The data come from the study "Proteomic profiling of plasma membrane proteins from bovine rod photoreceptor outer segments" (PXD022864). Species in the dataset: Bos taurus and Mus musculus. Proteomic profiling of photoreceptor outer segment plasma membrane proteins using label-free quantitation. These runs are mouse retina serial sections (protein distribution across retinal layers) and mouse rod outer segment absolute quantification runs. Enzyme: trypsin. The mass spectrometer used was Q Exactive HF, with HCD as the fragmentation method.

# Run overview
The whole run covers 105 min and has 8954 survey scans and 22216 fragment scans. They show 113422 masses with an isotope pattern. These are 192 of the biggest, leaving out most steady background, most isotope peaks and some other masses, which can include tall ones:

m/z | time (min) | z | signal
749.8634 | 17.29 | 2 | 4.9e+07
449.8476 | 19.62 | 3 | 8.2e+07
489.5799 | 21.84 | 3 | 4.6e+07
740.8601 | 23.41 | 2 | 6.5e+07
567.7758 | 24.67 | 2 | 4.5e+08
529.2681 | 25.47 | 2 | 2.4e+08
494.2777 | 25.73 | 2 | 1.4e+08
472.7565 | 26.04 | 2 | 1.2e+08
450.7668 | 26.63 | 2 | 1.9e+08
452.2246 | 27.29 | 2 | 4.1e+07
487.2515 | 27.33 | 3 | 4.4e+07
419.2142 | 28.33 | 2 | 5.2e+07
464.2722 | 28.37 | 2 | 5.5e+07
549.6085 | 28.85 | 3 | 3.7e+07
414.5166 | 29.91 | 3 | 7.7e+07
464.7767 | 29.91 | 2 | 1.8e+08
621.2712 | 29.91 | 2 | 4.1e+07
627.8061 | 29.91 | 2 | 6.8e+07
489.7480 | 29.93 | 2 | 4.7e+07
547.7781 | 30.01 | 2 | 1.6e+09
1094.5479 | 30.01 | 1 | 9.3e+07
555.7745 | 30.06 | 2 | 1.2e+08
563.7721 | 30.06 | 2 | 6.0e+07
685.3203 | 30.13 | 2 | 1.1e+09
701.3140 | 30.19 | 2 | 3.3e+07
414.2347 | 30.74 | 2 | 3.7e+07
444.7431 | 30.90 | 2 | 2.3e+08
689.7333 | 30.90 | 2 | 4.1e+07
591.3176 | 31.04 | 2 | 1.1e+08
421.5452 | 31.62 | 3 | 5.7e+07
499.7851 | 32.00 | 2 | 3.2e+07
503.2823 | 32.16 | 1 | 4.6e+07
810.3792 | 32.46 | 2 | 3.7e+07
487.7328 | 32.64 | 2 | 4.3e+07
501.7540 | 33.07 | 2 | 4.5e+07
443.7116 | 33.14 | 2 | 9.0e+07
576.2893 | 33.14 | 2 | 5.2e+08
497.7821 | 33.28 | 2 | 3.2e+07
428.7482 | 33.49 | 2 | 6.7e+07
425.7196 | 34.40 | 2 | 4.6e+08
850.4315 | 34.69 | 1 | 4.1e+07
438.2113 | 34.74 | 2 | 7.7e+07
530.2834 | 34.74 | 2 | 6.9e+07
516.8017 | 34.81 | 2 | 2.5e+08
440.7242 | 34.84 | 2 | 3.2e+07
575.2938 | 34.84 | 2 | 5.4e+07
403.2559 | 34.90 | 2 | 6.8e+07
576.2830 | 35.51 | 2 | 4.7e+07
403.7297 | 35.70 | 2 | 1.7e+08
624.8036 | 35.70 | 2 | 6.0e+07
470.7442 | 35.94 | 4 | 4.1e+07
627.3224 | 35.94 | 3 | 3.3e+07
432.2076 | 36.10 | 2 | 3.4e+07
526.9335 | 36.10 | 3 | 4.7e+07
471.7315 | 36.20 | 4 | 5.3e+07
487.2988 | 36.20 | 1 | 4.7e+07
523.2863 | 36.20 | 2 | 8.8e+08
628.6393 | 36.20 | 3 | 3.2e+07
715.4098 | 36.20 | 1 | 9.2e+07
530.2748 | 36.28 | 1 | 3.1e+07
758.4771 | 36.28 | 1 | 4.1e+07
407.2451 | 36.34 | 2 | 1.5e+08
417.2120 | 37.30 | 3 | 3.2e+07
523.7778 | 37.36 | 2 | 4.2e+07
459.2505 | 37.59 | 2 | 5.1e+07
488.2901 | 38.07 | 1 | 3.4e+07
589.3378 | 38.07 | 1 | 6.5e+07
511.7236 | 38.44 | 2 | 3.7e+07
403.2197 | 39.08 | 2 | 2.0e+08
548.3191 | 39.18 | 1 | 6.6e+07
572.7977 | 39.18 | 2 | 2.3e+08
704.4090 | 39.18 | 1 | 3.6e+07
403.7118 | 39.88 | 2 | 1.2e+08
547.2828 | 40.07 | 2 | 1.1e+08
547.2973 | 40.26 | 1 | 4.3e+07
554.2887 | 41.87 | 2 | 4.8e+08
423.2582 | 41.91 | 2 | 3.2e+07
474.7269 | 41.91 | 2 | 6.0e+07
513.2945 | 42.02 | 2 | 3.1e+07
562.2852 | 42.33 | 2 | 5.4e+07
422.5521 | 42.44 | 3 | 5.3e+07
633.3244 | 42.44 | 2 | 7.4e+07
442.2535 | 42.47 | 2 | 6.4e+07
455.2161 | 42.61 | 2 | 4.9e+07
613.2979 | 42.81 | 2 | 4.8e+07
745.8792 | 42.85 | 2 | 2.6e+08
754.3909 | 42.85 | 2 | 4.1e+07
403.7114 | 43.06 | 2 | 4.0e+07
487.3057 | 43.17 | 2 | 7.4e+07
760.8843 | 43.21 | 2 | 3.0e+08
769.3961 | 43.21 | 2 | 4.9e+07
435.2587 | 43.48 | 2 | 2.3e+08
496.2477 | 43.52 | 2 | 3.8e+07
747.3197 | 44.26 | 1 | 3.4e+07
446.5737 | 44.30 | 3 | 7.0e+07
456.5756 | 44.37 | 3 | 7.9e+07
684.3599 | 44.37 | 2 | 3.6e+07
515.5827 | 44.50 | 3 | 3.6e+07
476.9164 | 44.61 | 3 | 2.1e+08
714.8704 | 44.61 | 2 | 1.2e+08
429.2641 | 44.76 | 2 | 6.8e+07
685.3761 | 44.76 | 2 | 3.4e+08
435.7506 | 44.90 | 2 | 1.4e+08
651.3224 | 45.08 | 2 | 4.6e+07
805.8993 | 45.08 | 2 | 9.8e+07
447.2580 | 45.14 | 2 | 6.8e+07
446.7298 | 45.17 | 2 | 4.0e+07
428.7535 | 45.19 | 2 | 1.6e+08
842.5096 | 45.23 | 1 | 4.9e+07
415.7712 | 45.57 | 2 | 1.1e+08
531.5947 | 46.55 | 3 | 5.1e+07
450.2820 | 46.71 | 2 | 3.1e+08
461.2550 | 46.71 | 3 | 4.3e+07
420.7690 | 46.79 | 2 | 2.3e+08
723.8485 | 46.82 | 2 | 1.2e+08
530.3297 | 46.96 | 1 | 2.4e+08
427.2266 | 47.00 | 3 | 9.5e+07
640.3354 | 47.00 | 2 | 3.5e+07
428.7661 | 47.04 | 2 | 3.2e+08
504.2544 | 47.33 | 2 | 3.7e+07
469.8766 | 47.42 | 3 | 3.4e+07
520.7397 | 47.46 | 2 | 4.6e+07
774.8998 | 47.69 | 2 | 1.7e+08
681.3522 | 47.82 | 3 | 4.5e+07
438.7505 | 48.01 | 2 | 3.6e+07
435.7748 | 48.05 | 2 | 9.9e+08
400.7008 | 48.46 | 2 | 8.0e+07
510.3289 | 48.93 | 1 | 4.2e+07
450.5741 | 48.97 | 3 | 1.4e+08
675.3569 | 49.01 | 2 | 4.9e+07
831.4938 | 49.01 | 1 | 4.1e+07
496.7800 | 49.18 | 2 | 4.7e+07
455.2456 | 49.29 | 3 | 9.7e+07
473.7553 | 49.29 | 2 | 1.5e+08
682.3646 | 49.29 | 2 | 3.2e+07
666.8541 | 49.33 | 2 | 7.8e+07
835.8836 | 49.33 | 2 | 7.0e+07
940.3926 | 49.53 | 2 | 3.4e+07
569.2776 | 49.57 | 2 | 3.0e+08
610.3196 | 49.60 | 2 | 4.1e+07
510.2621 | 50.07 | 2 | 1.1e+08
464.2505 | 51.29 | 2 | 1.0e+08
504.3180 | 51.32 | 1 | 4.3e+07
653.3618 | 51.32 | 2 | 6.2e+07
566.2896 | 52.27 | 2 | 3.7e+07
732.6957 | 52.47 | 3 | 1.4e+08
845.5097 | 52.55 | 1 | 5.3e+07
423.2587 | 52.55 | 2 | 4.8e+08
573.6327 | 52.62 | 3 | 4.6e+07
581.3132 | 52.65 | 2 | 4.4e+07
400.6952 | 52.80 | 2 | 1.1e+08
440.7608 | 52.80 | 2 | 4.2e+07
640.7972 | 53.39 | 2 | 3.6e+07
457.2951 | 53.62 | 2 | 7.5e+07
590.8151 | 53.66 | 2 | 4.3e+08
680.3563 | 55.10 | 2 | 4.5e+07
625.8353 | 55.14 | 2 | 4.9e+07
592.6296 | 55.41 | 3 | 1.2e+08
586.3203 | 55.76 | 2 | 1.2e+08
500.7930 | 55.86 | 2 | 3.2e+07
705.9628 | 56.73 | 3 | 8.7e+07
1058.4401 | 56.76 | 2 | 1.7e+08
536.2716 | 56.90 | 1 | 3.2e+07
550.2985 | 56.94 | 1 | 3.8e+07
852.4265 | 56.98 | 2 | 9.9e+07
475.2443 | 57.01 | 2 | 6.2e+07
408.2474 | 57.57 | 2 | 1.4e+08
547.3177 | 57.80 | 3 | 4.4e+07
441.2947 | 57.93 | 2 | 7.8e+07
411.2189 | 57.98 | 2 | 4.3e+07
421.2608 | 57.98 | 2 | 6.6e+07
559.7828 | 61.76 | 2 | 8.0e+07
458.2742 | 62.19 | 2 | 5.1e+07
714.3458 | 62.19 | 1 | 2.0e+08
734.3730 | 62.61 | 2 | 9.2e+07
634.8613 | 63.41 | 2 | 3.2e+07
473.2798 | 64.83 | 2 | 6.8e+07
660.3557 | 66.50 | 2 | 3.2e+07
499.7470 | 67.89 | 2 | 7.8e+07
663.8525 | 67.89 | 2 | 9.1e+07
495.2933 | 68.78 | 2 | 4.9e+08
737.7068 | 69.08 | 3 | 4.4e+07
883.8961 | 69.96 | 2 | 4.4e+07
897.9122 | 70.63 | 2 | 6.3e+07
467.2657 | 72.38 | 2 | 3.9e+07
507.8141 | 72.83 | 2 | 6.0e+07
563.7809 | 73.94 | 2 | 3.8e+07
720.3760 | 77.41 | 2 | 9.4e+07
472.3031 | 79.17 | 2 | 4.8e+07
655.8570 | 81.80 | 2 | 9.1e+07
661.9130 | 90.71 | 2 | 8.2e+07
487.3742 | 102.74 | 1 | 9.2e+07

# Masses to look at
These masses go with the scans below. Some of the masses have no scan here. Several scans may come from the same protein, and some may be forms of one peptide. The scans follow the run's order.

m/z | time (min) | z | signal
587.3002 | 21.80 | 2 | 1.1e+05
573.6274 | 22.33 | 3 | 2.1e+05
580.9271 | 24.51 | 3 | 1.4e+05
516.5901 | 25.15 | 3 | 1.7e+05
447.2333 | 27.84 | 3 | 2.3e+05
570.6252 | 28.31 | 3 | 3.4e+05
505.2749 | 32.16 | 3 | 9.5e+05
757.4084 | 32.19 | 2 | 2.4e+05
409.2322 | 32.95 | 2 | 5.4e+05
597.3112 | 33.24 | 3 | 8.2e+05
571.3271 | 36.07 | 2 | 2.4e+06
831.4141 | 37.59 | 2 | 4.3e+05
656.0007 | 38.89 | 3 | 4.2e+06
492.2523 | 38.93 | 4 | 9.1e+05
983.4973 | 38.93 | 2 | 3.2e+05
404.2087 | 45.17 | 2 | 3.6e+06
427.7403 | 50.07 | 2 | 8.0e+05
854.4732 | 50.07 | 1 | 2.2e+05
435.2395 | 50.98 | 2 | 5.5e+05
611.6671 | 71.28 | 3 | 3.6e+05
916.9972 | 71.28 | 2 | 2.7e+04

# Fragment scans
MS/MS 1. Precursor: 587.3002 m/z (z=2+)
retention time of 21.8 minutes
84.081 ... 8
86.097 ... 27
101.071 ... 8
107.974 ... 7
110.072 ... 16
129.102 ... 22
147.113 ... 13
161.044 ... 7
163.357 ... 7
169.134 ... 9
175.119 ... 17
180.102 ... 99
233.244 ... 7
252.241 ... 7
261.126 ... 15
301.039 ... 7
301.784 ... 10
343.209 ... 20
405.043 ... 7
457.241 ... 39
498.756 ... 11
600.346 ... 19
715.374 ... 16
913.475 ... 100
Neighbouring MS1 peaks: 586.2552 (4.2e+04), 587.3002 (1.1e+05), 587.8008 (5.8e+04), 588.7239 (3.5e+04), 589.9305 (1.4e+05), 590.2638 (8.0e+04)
Explained peaks: {"y1 +R": 175.119, "y3 +PA": 343.209, "y5 +KE": 600.346, "y6 +D": 715.374, "y8 +PT": 913.475, "y8^2": 457.241, "b2 +IM(+15.99)": 261.126, "K-NH3 immonium": 84.081, "L/I immonium": 86.097}
Hits:
#1 IM(+15.99)PTDKEPAR	99%
Source protein: Sodium-coupled neutral amino acid transporter 3 (Slc38a3, Q9DCP2)

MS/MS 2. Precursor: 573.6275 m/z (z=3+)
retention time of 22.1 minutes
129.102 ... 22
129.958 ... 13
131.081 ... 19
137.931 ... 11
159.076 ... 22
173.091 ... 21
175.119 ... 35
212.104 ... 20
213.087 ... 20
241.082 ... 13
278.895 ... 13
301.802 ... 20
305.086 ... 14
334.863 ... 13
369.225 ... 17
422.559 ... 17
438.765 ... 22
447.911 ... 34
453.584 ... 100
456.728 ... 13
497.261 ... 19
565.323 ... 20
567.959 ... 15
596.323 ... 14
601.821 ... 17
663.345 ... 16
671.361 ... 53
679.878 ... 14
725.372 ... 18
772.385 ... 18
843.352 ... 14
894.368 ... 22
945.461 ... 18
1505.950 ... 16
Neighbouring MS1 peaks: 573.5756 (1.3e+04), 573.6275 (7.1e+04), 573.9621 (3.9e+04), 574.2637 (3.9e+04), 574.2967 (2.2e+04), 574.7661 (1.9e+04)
Explained peaks: {"y1 +R": 175.119, "y3 +PP": 369.225, "y7^2": 438.765, "y11^2": 679.878, "b2 +AS": 159.076, "b8": 843.352, "y9-NH3^2": 565.323, "y11-NH3^2": 671.361, "y13-NH3^2": 772.385, "a2": 131.081, "precursor-NH3^3": 567.959}
Hits:
#1 ASSDPDRNHLTRPPR	70%
Source protein: Basigin (Bsg, P18572), if the peptide is right

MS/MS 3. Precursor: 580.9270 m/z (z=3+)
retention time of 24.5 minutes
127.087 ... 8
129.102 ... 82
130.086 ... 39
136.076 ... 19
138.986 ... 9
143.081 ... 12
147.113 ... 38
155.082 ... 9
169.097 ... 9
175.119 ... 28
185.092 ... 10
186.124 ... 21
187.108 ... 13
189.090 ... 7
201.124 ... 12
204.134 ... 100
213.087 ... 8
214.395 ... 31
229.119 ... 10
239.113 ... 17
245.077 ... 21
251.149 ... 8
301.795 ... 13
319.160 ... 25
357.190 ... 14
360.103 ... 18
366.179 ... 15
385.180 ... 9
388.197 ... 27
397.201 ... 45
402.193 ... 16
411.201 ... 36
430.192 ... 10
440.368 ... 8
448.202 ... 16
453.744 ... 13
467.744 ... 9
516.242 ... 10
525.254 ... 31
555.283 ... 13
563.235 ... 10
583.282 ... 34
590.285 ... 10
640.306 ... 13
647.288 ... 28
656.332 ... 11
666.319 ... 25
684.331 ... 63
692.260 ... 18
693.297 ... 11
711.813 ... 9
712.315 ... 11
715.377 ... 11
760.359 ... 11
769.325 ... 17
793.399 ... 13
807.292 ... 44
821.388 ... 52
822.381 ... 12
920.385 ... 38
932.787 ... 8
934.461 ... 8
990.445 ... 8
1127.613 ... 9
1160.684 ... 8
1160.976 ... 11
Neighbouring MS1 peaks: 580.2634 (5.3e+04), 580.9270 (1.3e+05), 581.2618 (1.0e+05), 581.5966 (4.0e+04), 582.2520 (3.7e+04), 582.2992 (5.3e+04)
Explained peaks: {"y1 +K": 147.113, "y2 +G": 204.134, "y3 +D": 319.160, "y4 +E": 448.202, "y5 +D": 563.235, "y7 +DE": 807.292, "y8 +L": 920.385, "b3 +EAR": 357.190, "b5 +PE": 583.282, "b6 +T": 684.331, "b7 +H": 821.388, "b7^2": 411.201, "b8 +L": 934.461, "b8^2": 467.744, "b9^2 +D": 525.254, "b11^2 +ED": 647.288, "b12^2 +E": 711.813, "b13^2 +D": 769.325, "y1-H2O": 129.102, "y1-NH3": 130.086, "y2-H2O": 186.124, "y2-NH3": 187.108, "y4-H2O": 430.192, "b6-H2O": 666.319, "b7-H2O^2": 402.193, "b9-H2O^2": 516.242, "a6": 656.332, "a7": 793.399, "int. LD-CO": 201.124, "int. LD": 229.119, "int. TH": 239.113, "int. DE": 245.077, "int. HL": 251.149, "int. DED": 360.103, "int. HLD": 366.179, "b12^2+i": 712.315}
Hits:
#1 EARPETHLDEDEDGK	99%
Source protein: DNA (cytosine-5)-methyltransferase 1 (Dnmt1, P13864)

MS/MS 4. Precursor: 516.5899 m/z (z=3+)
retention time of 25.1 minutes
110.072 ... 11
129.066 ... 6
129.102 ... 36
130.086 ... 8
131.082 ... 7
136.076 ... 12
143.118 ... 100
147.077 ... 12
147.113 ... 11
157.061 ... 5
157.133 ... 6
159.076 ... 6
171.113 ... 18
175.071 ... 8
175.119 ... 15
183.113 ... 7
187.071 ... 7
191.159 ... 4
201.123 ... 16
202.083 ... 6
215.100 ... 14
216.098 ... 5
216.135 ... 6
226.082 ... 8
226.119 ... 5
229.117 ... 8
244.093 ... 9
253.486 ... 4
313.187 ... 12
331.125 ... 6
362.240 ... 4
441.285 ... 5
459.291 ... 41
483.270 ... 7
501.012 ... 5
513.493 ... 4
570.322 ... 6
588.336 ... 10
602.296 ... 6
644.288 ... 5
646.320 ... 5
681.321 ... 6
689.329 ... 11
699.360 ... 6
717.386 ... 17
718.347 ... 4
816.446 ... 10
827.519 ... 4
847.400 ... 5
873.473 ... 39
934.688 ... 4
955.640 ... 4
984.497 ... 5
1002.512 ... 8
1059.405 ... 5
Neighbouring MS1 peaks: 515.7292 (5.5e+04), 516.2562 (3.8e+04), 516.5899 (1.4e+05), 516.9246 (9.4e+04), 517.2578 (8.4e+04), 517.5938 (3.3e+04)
Explained peaks: {"y1 +K": 147.113, "y3 +SK": 362.240, "y4 +P": 459.291, "y5 +E": 588.336, "y7 +VE": 816.446, "y8 +G": 873.473, "y9 +E": 1002.512, "y11^2 +SN": 602.296, "y13^2 +SS": 689.329, "b2 +GI": 171.113, "y1-H2O": 129.102, "y1-NH3": 130.086, "y4-H2O": 441.285, "y5-H2O": 570.322, "y9-H2O": 984.497, "a2": 143.118, "int. SS-CO": 147.077, "int. SS-H2O": 157.061, "int. EG-CO": 159.076, "int. SS": 175.071, "int. IS-H2O": 183.113, "int. EG": 187.071, "int. IS": 201.123, "int. SN": 202.083, "int. NE-CO": 216.098, "int. SK": 216.135, "int. NE-H2O": 226.082, "int. VE": 229.117, "int. NE": 244.093, "int. PSK": 313.187, "int. SNE": 331.125}
Hits:
#1 GISSSNEGVEEPSKK	99%
Source protein: CDKN2A-interacting protein (Cdkn2aip, Q8BI72)

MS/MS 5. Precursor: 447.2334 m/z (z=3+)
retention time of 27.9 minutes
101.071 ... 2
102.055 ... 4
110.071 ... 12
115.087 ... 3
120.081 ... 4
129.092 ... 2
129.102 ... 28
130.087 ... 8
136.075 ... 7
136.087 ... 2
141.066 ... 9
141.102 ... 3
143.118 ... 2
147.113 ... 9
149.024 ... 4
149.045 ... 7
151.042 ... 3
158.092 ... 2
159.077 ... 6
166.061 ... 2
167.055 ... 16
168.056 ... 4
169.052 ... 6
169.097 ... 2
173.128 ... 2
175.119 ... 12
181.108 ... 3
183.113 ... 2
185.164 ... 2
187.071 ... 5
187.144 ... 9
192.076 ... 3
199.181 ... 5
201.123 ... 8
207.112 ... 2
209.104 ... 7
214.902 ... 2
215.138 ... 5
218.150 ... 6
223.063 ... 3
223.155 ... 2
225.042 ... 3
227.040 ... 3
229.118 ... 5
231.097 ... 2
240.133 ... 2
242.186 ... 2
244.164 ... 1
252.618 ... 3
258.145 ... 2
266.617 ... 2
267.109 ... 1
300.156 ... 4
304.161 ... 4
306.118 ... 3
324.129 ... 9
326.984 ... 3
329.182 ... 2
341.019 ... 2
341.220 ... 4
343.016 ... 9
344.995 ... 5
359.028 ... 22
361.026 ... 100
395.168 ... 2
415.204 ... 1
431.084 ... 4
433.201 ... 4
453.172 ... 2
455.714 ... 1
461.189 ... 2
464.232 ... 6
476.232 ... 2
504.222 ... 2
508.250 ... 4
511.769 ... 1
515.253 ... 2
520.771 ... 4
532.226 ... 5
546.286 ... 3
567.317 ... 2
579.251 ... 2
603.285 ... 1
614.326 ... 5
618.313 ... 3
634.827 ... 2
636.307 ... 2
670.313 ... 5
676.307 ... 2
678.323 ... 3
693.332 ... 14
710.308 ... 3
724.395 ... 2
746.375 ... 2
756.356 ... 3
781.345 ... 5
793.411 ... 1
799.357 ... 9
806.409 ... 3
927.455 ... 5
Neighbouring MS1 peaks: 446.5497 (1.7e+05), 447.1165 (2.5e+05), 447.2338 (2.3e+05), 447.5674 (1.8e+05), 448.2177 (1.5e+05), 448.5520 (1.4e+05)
Explained peaks: {"y1 +K": 147.113, "y2 +A": 218.150, "y4 +EE": 476.232, "y6 +GH": 670.313, "y7 +E": 799.357, "y8 +K": 927.455, "y8^2": 464.232, "y9^2 +L": 520.771, "y11^2 +DL": 634.827, "b2 +AD": 187.071, "b3 +L": 300.156, "y1-H2O": 129.102, "y1-NH3": 130.087, "y2-NH3": 201.123, "y3-H2O": 329.182, "y7-H2O": 781.345, "y8-NH3^2": 455.714, "y9-H2O^2": 511.769, "a2": 159.077, "E immonium": 102.055, "H immonium": 110.071}
Hits:
#1 ADLLKEGHEEAK	99%
Source protein: Amphiphysin (Amph, A0A668KM31)

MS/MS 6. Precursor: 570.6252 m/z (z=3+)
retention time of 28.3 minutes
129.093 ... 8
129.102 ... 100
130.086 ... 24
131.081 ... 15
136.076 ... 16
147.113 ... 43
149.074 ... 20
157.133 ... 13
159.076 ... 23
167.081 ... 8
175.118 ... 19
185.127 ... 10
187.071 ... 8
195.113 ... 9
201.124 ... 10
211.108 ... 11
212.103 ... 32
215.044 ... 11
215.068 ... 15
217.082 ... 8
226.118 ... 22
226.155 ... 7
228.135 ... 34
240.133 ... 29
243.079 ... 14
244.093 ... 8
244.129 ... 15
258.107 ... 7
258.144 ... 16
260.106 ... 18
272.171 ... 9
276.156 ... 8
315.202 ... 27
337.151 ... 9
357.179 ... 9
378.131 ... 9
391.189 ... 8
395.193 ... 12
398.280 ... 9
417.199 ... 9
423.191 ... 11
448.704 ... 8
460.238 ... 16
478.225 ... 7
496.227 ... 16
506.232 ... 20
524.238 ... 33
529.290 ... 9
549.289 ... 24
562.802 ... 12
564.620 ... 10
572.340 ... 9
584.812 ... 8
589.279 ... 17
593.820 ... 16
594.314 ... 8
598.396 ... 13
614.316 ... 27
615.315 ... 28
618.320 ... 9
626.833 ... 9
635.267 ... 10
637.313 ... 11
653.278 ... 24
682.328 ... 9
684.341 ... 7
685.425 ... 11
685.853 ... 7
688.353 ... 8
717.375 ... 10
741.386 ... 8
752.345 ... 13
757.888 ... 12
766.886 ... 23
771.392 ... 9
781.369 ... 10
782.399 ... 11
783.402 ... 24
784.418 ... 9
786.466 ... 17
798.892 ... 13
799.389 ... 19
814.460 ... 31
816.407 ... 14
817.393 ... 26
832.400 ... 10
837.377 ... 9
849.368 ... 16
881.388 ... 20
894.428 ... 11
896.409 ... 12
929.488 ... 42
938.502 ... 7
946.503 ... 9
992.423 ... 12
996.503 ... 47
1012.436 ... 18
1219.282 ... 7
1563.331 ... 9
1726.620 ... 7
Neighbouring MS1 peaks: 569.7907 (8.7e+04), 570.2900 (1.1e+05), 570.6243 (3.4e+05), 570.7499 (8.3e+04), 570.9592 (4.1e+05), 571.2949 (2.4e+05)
Explained peaks: {"y1 +K": 147.113, "y3 +EM(+15.99)": 423.191, "y3^2": 212.103, "y4 +T": 524.238, "y5 +E": 653.278, "b2 +DA": 187.071, "b8": 816.407, "b10^2 +KI": 529.290, "b11^2 +E": 593.820, "y1-H2O": 129.102, "y1-NH3": 130.086, "y4-CH4SO": 460.238, "y4-H2O": 506.232, "y5-CH4SO": 589.279, "y5-H2O": 635.267, "b8-NH3": 799.389, "b11-H2O^2": 584.812, "a2": 159.076, "precursor-CH4SO^3": 549.289, "precursor-H2O^3": 564.620}
Hits:
#1 DALTAEKSKIETEM(+15.99)K	85%
Source protein: Calcyclin-binding protein (CACYBP, Q3T168, Bos taurus)

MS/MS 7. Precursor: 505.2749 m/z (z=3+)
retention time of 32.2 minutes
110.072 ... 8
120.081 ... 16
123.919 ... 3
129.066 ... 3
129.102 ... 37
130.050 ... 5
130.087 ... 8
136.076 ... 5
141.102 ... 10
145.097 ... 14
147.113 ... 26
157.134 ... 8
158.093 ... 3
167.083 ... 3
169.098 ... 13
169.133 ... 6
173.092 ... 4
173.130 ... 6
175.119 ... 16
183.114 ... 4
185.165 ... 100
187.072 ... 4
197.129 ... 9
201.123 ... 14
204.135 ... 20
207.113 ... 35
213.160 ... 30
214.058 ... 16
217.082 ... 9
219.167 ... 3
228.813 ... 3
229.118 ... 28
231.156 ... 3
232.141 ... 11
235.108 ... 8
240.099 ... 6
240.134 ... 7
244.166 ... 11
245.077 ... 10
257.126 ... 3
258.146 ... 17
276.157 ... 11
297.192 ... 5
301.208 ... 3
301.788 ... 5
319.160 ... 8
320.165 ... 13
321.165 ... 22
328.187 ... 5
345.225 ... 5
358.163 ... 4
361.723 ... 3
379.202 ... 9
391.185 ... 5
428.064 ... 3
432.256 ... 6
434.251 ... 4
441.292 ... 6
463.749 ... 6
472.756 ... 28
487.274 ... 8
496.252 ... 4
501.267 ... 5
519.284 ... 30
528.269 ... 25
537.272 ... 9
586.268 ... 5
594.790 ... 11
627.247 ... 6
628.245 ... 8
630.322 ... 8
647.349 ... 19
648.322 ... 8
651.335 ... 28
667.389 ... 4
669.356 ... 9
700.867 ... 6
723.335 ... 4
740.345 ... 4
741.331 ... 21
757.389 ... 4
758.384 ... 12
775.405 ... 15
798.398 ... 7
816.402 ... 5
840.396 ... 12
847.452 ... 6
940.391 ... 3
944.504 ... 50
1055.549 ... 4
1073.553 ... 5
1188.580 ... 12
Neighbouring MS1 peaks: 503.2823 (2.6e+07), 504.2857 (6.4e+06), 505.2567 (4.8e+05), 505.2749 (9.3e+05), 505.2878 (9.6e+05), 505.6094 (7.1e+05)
Explained peaks: {"y1 +K": 147.113, "y2 +E": 276.157, "y3 +N(+0.98)": 391.185, "y4 +K": 519.284, "y5 +E": 648.322, "y7 +AK": 847.452, "y8 +P": 944.504, "y8^2": 472.756, "y9 +E": 1073.553, "y9^2": 537.272, "y10 +D": 1188.580, "y10^2": 594.790, "y11^2 +I": 651.335, "y12^2 +V": 700.867, "b2 +LV": 213.160, "y1-H2O": 129.102, "y1-NH3": 130.087, "y2-H2O": 258.146, "y4-H2O": 501.267, "y8-H2O^2": 463.749, "y9-H2O": 1055.549, "y9-H2O^2": 528.269, "y10-NH3^2": 586.268, "a2": 185.165, "int. PA-CO": 141.102, "int. PA": 169.098, "int. ID-CO": 201.123, "int. DE-CO": 217.082, "int. ID": 229.118, "int. DE": 245.077, "int. PAK": 297.192, "int. VID": 328.187, "int. IDE": 358.163, "int. PAKEKN(+0.98)": 669.356}
Hits:
#1 LVIDEPAKEKN(+0.98)EK	99%
Source protein: Hepatoma-derived growth factor (Hdgf, P51859)

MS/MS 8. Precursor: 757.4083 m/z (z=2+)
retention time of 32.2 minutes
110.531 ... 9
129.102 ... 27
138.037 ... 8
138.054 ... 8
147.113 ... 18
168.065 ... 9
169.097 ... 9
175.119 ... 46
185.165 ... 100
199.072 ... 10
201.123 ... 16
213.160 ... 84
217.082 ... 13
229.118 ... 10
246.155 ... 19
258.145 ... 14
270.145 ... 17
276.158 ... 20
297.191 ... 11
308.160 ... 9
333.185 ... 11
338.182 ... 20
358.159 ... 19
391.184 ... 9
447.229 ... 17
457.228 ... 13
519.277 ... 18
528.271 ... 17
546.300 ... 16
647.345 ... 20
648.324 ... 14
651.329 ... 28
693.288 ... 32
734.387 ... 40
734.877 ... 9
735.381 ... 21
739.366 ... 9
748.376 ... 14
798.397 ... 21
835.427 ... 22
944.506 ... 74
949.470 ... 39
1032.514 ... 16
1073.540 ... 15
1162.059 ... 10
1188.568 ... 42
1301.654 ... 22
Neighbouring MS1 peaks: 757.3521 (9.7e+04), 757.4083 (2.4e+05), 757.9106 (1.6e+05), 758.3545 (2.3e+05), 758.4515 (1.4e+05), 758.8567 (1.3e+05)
Same neutral mass as scan 7, at another charge and at about the same time. Recurring here: scan 7's y2, y3, y4, y5, y8, y9, y10 and y11^2.
Explained peaks: {"y1 +K": 147.113, "y2 +E": 276.158, "y3 +N(+0.98)": 391.184, "y4 +K": 519.277, "y5 +E": 648.324, "y8 +PAK": 944.506, "y9 +E": 1073.540, "y10 +D": 1188.568, "y11 +I": 1301.654, "y11^2": 651.329, "b2 +LV": 213.160, "y1-H2O": 129.102, "y2-H2O": 258.145, "y9-H2O^2": 528.271, "a2": 185.165, "int. PA": 169.097, "int. ID-CO": 201.123, "int. ID": 229.118, "int. PAK": 297.191, "int. IDE": 358.159, "int. VIDE": 457.228}
Hits:
#1 LVIDEPAKEKN(+0.98)EK	99%
Source protein: Hepatoma-derived growth factor (Hdgf, P51859)

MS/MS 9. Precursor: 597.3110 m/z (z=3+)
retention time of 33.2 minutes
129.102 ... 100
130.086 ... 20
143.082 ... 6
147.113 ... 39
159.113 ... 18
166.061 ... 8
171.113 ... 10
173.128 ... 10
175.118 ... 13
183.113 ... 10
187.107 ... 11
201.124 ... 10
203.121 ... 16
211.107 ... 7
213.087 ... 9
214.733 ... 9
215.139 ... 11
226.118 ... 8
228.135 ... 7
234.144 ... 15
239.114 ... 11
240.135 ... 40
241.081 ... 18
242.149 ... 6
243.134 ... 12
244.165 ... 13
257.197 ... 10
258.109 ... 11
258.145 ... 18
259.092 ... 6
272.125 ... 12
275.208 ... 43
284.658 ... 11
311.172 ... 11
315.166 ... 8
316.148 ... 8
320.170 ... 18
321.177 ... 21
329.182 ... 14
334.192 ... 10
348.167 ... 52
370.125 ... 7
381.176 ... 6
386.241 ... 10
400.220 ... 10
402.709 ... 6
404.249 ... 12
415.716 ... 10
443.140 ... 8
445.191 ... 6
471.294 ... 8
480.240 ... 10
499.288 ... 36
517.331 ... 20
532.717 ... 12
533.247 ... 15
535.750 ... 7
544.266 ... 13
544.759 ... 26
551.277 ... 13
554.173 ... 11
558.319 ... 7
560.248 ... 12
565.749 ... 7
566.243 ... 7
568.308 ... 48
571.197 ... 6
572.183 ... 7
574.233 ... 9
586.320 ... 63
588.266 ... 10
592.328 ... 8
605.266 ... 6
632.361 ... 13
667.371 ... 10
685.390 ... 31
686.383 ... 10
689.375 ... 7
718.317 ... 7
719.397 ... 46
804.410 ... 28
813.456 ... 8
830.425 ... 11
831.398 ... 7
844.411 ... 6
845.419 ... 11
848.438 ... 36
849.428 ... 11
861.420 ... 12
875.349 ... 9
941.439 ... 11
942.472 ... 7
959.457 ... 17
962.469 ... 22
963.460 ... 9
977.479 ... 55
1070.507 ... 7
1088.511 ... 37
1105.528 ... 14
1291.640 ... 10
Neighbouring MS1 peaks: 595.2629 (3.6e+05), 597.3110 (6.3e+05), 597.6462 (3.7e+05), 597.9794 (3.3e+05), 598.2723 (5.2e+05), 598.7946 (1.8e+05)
Explained peaks: {"y1 +K": 147.113, "y2 +K": 275.208, "y3 +E": 404.249, "y4 +L": 517.331, "y5 +D": 632.361, "y6 +S": 719.397, "y7 +E": 848.438, "y8 +E": 977.479, "y9 +Q": 1105.528, "y11 +SV": 1291.640, "b2 +KE": 258.145, "b3 +A": 329.182, "b4 +A": 400.220, "b5 +V": 499.288, "b6 +S": 586.320, "b7 +V": 685.390, "y1-H2O": 129.102, "y1-NH3": 130.086, "y2-H2O": 257.197, "y3-H2O": 386.241, "y7-H2O": 830.425, "y7-H2O^2": 415.716, "y8-H2O^2": 480.240, "y9-NH3": 1088.511, "y9-H2O^2": 544.266, "y9-NH3^2": 544.759, "b2-H2O": 240.135, "b3-H2O": 311.172, "b6-H2O": 568.308, "b6-H2O^2": 284.658, "b7-H2O": 667.371, "b7-H2O^2": 334.192, "a5": 471.294, "int. AA": 143.082, "int. VS-CO": 159.113, "int. AV": 171.113, "int. VS": 187.107, "int. LE-CO": 215.139, "int. VQ": 228.135, "int. EE-H2O": 241.081, "int. AAV": 242.149, "int. LE": 243.134, "int. QE": 258.109, "int. EE": 259.092, "int. EAA": 272.125, "int. SVQ": 315.166, "int. SDL": 316.148, "int. ESDL": 445.191}
Hits:
#1 KEAAVSVQEESDLEKK	99%
Source protein: Cytoplasmic dynein 1 intermediate chain 2 (Dync1i2, O88487)

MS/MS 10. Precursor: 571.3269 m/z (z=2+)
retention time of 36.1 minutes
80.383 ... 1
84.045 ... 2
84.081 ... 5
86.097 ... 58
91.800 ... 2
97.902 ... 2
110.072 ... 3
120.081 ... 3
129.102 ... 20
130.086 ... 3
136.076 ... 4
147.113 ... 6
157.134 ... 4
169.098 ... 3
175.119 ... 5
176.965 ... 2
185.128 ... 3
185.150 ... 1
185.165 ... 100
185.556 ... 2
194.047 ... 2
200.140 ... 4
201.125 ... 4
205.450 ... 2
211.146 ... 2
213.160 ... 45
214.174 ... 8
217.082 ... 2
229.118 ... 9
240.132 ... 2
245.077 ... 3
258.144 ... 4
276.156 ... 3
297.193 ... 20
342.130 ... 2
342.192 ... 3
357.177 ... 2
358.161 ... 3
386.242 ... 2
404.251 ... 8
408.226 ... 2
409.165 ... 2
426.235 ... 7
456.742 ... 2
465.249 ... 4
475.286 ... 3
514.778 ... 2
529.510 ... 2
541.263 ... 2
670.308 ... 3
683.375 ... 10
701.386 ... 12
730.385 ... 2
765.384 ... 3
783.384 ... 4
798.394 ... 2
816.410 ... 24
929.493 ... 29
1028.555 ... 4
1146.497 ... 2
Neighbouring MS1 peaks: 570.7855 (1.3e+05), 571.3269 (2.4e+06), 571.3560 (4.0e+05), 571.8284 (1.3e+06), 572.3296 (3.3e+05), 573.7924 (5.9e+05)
Compared with scan 8, the neutral mass is about 372.16 Da lighter. Shared peaks include scan 8's b2, y1 and y2. Shifted by that mass, divided by the ion's charge: that scan's y9 to 701.386 (y6 here), y10 to 816.410 (y7 here), y11 to 929.493 (y8 here), y11^2 to 465.249 (y8^2 here).
Explained peaks: {"y1 +K": 147.113, "y2 +E": 276.156, "y3 +K": 404.251, "y4 +A": 475.286, "y6 +EP": 701.386, "y7 +D": 816.410, "y8 +I": 929.493, "y8^2": 465.249, "y9 +V": 1028.555, "y9^2": 514.778, "b2 +LV": 213.160, "y1-H2O": 129.102, "y1-NH3": 130.086, "y2-H2O": 258.144, "y3-H2O": 386.242, "y6-H2O": 683.375, "y6-H2O^2": 342.192, "y7-H2O": 798.394, "y8-NH3^2": 456.742, "a2": 185.165, "int. PA": 169.098, "int. AK": 200.140, "int. ID-CO": 201.125, "int. DE-CO": 217.082, "int. ID": 229.118, "int. DE": 245.077, "int. PAK": 297.193, "int. DEP": 342.130, "int. IDE": 358.161, "int. EPAK": 426.235, "E-H2O immonium": 84.045, "K-NH3 immonium": 84.081, "L/I immonium": 86.097}
Hits:
#1 LVIDEPAKEK	99%
Source protein: Hepatoma-derived growth factor (Hdgf, P51859)

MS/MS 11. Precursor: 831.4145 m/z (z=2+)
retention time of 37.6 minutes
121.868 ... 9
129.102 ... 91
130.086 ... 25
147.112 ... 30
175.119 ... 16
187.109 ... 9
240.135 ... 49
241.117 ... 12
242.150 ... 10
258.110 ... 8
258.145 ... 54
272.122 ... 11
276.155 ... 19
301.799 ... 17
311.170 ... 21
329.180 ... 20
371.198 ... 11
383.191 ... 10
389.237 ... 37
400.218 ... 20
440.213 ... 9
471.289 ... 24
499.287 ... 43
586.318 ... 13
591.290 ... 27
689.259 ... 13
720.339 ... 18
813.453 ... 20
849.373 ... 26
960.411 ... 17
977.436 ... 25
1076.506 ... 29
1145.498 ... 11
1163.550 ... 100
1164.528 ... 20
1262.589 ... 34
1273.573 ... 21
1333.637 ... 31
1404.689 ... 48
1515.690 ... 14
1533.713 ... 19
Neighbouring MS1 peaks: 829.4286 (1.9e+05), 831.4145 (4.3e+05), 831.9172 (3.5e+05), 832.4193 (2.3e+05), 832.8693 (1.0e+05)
Relative to scan 9, this peptide measures about 128.10 Da lighter. Recurring here: that scan's b2, b3, b4, b5, b6 and y1. Moved by the same mass: scan 9's y3 to 276.155 (y2 here), y4 to 389.237 (y3 here), y6 to 591.290 (y5 here), y7 to 720.339 (y6 here), y8 to 849.373 (y7 here).
Explained peaks: {"y1 +K": 147.112, "y2 +E": 276.155, "y3 +L": 389.237, "y5 +SD": 591.290, "y6 +E": 720.339, "y7 +E": 849.373, "y8 +Q": 977.436, "y9 +V": 1076.506, "y10 +S": 1163.550, "y11 +V": 1262.589, "y12 +A": 1333.637, "y13 +A": 1404.689, "y14 +E": 1533.713, "b2 +KE": 258.145, "b3 +A": 329.180, "b4 +A": 400.218, "b5 +V": 499.287, "b6 +S": 586.318, "b8 +VQ": 813.453, "b12": 1273.573, "b14 +LE": 1515.690, "y1-H2O": 129.102, "y1-NH3": 130.086, "y8-NH3": 960.411, "b2-H2O": 240.135, "b2-NH3": 241.117, "b3-H2O": 311.170, "b4-NH3": 383.191, "a5": 471.289, "int. VS": 187.109, "int. AAV": 242.150, "int. QE": 258.110, "int. EAA": 272.122}
Hits:
#1 KEAAVSVQEESDLEK	99%
Source protein: Cytoplasmic dynein 1 intermediate chain 2 (Dync1i2, O88487)

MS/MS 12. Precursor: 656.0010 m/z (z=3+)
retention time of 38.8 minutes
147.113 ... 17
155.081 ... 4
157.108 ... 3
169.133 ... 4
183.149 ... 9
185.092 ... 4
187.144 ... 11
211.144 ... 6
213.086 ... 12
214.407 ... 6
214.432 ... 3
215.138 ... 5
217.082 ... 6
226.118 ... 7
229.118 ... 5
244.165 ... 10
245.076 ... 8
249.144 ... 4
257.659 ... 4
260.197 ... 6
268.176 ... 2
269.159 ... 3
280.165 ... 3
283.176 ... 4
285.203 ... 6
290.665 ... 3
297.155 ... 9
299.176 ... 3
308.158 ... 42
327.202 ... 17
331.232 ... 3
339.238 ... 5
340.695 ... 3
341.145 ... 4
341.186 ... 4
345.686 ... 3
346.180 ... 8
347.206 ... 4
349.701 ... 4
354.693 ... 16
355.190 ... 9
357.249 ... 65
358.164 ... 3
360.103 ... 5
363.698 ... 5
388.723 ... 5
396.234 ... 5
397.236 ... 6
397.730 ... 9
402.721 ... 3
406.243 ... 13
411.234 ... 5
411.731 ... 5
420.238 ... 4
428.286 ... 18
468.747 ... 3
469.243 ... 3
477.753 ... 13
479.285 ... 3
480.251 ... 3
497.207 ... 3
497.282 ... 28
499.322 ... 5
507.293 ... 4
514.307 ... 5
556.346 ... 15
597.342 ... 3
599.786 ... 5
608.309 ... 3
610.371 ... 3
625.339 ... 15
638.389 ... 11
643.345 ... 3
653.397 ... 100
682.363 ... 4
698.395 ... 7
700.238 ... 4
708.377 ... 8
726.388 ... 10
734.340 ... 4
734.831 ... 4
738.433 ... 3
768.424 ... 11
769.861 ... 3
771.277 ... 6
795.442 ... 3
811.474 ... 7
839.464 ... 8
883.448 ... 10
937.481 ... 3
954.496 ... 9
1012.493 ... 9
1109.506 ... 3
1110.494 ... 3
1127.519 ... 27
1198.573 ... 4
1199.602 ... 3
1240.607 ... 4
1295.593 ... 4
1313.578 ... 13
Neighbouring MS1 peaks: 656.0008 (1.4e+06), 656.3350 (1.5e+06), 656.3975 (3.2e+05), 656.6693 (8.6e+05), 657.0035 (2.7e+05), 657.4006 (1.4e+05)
Explained peaks: {"y1 +K": 147.113, "y2 +L": 260.197, "y3 +P": 357.249, "y4 +A": 428.286, "y5 +A": 499.322, "y6 +G": 556.346, "y7 +P": 653.397, "y7^2": 327.202, "y8 +D": 768.424, "y9 +D": 883.448, "y10 +E": 1012.493, "y11 +D": 1127.519, "y12 +L": 1240.607, "b2 +RK": 285.203, "b4 +PD": 497.282, "b4^2": 249.144, "b5 +Q": 625.339, "b6 +T": 726.388, "b6^2": 363.698, "b7 +L": 839.464, "b7^2": 420.238, "b8 +D": 954.496, "b8^2": 477.753, "b10 +ED": 1198.573, "b10^2": 599.786, "b11 +D": 1313.578, "b13^2 +PG": 734.340, "b14^2 +A": 769.861, "y3-H2O": 339.238, "y11-H2O": 1109.506, "y11-NH3": 1110.494, "b2-NH3": 268.176, "b4-NH3": 480.251, "b5-NH3": 608.309, "b6-H2O": 708.377, "b6-H2O^2": 354.693, "b6-NH3^2": 355.190, "b7-H2O^2": 411.234, "b7-NH3^2": 411.731, "b8-NH3": 937.481, "b8-H2O^2": 468.747, "b8-NH3^2": 469.243, "b11-H2O": 1295.593, "a5": 597.342, "a6": 698.395, "a7": 811.474, "int. PG": 155.081, "int. PL-CO": 183.149, "int. PD-CO": 185.092, "int. TL-CO": 187.144, "int. PL": 211.144, "int. PD": 213.086, "int. TL": 215.138, "int. DE-CO": 217.082, "int. PGA": 226.118, "int. LD": 229.118, "int. DE": 245.076, "int. PGAA": 297.155, "int. PDQ": 341.145, "int. DED": 360.103, "int. PGAAPL": 507.293}
Hits:
#1 RKPDQTLDEDDPGAAPLK	99%
Source protein: Basigin (Bsg, P18572)

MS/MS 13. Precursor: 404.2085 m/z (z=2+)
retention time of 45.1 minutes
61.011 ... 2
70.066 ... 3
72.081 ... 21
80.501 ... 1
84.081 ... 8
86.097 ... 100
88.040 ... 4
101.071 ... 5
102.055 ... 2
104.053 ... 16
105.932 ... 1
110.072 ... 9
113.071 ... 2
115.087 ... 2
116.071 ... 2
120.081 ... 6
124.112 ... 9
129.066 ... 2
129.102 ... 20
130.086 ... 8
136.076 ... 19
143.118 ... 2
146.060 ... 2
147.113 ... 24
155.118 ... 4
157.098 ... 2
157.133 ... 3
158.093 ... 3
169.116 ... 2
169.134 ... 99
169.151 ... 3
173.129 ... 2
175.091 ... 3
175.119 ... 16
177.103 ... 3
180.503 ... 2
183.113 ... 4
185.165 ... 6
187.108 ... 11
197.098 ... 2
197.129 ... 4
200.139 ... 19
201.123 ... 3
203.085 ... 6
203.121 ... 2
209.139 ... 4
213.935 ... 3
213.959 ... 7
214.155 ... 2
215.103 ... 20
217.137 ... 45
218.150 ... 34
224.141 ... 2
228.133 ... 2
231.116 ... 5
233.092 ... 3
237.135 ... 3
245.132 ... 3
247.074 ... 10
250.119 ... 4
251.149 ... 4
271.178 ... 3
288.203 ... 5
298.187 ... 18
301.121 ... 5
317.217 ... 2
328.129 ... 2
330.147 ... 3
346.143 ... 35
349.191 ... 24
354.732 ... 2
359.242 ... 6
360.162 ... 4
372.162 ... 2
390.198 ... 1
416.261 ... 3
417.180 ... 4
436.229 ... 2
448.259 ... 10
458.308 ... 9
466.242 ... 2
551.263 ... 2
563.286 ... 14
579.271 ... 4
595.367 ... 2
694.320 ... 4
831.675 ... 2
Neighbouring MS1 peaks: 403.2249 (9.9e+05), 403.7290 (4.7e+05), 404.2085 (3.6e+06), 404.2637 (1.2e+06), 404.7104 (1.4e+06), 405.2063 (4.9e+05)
Explained peaks: {"y1 +K": 147.113, "y2 +A": 218.150, "y3 +M": 349.191, "y4 +V": 448.259, "y5 +D": 563.286, "y6 +M": 694.320, "b2 +LM": 245.132, "b3 +D": 360.162, "y1-H2O": 129.102, "y1-NH3": 130.086, "y2-H2O": 200.139, "y2-NH3": 201.123, "a2": 217.137, "int. MDV": 346.143, "int. DVMA": 417.180, "V immonium": 72.081, "K-NH3 immonium": 84.081, "L/I immonium": 86.097, "D immonium": 88.040, "M immonium": 104.053}
Hits:
#1 LMDVMAK	99%
Source protein: Splicing factor 3A subunit 3 (Sf3a3, Q9D554)

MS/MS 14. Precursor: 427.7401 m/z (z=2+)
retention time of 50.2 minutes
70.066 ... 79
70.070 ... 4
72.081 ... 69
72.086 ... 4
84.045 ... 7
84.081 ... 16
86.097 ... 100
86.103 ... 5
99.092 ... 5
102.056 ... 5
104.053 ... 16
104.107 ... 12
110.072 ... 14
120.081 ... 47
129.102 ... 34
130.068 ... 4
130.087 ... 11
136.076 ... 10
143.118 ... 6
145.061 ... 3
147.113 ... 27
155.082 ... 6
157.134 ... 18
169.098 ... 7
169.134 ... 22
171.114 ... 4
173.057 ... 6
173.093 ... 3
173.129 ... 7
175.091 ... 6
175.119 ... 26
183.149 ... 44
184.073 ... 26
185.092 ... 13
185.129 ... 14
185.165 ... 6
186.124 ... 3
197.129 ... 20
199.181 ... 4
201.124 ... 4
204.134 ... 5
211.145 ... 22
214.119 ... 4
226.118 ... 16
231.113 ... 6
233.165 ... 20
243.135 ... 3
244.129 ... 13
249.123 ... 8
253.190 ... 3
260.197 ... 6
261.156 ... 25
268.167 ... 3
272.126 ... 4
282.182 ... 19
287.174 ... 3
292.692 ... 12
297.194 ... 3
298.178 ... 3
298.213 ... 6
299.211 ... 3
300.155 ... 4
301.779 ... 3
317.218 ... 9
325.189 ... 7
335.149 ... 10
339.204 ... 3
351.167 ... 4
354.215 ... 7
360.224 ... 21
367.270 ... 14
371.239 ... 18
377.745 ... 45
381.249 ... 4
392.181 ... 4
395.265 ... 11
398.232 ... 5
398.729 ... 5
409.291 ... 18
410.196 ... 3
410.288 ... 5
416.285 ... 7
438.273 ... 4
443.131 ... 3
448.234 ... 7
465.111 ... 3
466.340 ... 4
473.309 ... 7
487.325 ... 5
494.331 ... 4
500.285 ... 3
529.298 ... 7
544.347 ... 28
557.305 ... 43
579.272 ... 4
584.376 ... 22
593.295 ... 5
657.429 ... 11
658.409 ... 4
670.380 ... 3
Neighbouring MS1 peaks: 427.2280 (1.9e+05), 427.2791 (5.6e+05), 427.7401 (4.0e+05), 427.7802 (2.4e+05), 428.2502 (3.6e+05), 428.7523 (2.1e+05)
Explained peaks: {"y1 +R": 175.119, "y3 +PV": 371.239, "y4 +E": 500.285, "y5 +G": 557.305, "y6 +L": 670.380, "b2 +(+42.01)-AA": 185.092, "b3 +L": 298.178, "y3-NH3": 354.215, "int. LGE": 300.155, "P immonium": 70.066, "V immonium": 72.081, "E-H2O immonium": 84.045, "L/I immonium": 86.097, "E immonium": 102.056}
Hits:
#1 (+42.01)-AALGEPVR	98%
Source protein: Protein lin-7 homolog C (Lin7c, O88952)

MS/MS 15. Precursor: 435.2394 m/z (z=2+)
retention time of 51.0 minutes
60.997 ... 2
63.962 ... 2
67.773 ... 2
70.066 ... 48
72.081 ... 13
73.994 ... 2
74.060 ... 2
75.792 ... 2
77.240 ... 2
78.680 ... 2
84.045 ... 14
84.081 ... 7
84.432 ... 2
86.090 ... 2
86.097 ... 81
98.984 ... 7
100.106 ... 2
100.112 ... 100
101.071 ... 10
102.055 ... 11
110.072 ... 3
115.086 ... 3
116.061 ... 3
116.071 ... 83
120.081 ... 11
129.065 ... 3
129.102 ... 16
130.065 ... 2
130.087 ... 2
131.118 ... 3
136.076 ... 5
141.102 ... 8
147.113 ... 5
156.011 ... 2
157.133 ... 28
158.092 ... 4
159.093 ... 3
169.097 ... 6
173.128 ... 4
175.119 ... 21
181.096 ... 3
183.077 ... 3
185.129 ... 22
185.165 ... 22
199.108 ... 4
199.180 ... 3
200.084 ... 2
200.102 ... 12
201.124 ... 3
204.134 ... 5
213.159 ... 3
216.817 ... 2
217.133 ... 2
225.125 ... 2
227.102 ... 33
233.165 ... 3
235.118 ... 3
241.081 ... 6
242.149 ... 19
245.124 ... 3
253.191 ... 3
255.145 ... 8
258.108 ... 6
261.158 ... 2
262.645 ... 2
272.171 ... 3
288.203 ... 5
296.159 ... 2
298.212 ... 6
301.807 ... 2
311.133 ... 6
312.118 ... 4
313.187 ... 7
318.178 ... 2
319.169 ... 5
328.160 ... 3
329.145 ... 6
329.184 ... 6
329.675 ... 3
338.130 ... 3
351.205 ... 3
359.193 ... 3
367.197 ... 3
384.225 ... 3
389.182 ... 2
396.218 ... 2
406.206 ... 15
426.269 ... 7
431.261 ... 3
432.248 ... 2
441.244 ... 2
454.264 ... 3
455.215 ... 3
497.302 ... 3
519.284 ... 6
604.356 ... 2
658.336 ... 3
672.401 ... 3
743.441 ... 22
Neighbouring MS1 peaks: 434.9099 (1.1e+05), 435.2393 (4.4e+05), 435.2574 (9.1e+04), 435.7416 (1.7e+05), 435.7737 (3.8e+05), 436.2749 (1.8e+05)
Explained peaks: {"y1 +P": 116.071, "b2 +AL": 185.129, "b3 +L": 298.212, "b4 +Q": 426.269, "y2-H2O": 227.102, "a2": 157.133, "int. AQE-H2O": 311.133, "int. LQA": 313.187, "int. QAQ": 328.160, "int. AQE": 329.145, "int. LQAQ": 441.244, "P immonium": 70.066, "E-H2O immonium": 84.045, "L/I immonium": 86.097, "Q immonium": 101.071, "E immonium": 102.055}
Hits:
#1 ALLQAQEP	95%
Source protein: Argininosuccinate lyase (Asl, Q91YI0)

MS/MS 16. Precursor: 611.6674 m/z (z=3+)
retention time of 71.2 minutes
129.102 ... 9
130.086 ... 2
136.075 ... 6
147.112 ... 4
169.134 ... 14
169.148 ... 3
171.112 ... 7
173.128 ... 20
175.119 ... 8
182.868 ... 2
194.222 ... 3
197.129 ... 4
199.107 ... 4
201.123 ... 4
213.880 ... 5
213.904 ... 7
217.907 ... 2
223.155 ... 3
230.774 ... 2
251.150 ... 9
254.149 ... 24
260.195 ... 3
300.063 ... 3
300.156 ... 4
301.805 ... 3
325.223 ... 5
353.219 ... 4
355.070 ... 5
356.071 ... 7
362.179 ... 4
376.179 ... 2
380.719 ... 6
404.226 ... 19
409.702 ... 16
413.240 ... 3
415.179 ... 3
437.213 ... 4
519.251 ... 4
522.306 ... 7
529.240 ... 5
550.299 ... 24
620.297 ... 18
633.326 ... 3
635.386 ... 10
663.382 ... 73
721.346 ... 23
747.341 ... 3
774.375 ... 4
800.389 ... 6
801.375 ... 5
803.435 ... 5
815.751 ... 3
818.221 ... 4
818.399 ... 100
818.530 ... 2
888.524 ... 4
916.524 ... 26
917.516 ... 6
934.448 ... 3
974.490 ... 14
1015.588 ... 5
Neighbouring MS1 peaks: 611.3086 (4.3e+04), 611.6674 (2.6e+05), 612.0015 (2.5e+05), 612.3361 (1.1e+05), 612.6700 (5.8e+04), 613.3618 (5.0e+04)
Explained peaks: {"y1 +R": 175.119, "y3 +TQ": 404.226, "y4 +D": 519.251, "y5 +T": 620.297, "y6 +T": 721.346, "y7 +P": 818.399, "y7^2": 409.702, "y9 +GV": 974.490, "b2 +HL": 251.150, "b4 +EG": 437.213, "b5 +L": 550.299, "b6 +L": 663.382, "b7^2 +P": 380.719, "b9 +VG": 916.524, "b10 +V": 1015.588, "y7-H2O": 800.389, "y7-NH3": 801.375, "b3-H2O": 362.179, "a2": 223.155, "a5": 522.306, "a6": 635.386, "a9": 888.524, "int. PV-CO": 169.134, "int. GL": 171.112, "int. PV": 197.129, "int. PT": 199.107, "int. PVG": 254.149, "int. LEG": 300.156, "int. PVGV": 353.219, "int. LEGL": 413.240, "int. PTTD": 415.179}
Hits:
#1 HLEGLLPVGVPTTDTQR	99%
Source protein: Sodium-coupled neutral amino acid transporter 3 (Slc38a3, Q9DCP2)

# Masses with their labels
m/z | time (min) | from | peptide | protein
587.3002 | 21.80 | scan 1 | IM(+15.99)PTDKEPAR | Slc38a3
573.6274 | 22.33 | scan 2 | ASSDPDRNHLTRPPR (uncertain) | Bsg, if the peptide is right
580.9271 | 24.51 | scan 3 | EARPETHLDEDEDGK | Dnmt1
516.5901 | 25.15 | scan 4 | GISSSNEGVEEPSKK | Cdkn2aip
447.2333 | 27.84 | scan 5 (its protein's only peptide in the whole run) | ADLLKEGHEEAK | Amph (rests on one peptide)
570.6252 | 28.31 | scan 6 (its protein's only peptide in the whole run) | DALTAEKSKIETEM(+15.99)K | CACYBP (rests on one peptide)
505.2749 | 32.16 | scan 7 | LVIDEPAKEKN(+0.98)EK | Hdgf
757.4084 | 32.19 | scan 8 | LVIDEPAKEKN(+0.98)EK | Hdgf
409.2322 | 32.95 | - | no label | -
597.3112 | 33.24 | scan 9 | KEAAVSVQEESDLEKK | Dync1i2
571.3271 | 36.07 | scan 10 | LVIDEPAKEK | Hdgf
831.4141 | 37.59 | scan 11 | KEAAVSVQEESDLEK | Dync1i2
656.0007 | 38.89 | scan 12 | RKPDQTLDEDDPGAAPLK | Bsg
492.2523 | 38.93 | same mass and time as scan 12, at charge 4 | RKPDQTLDEDDPGAAPLK | Bsg
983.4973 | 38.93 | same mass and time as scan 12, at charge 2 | RKPDQTLDEDDPGAAPLK | Bsg
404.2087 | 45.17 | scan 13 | LMDVMAK | Sf3a3
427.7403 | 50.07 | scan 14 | (+42.01)-AALGEPVR | Lin7c
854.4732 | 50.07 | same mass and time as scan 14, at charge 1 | (+42.01)-AALGEPVR | Lin7c
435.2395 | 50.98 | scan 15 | ALLQAQEP | Asl
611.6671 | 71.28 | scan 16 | HLEGLLPVGVPTTDTQR | Slc38a3
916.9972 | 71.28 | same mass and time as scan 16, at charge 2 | HLEGLLPVGVPTTDTQR | Slc38a3

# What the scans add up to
- Scans 1 and 16: 2 peptides of Sodium-coupled neutral amino acid transporter 3 (Slc38a3, Q9DCP2). These scans cover residues 18-34 and 456-465 of its 505 residues.
- Scans 7, 8 and 10: 2 peptides of Hepatoma-derived growth factor (Hdgf, P51859). These scans cover residues 139-151 of its 237 residues.
- Scans 9 and 11: 2 peptides of Cytoplasmic dynein 1 intermediate chain 2 (Dync1i2, O88487). These scans cover residues 41-56 of its 612 residues.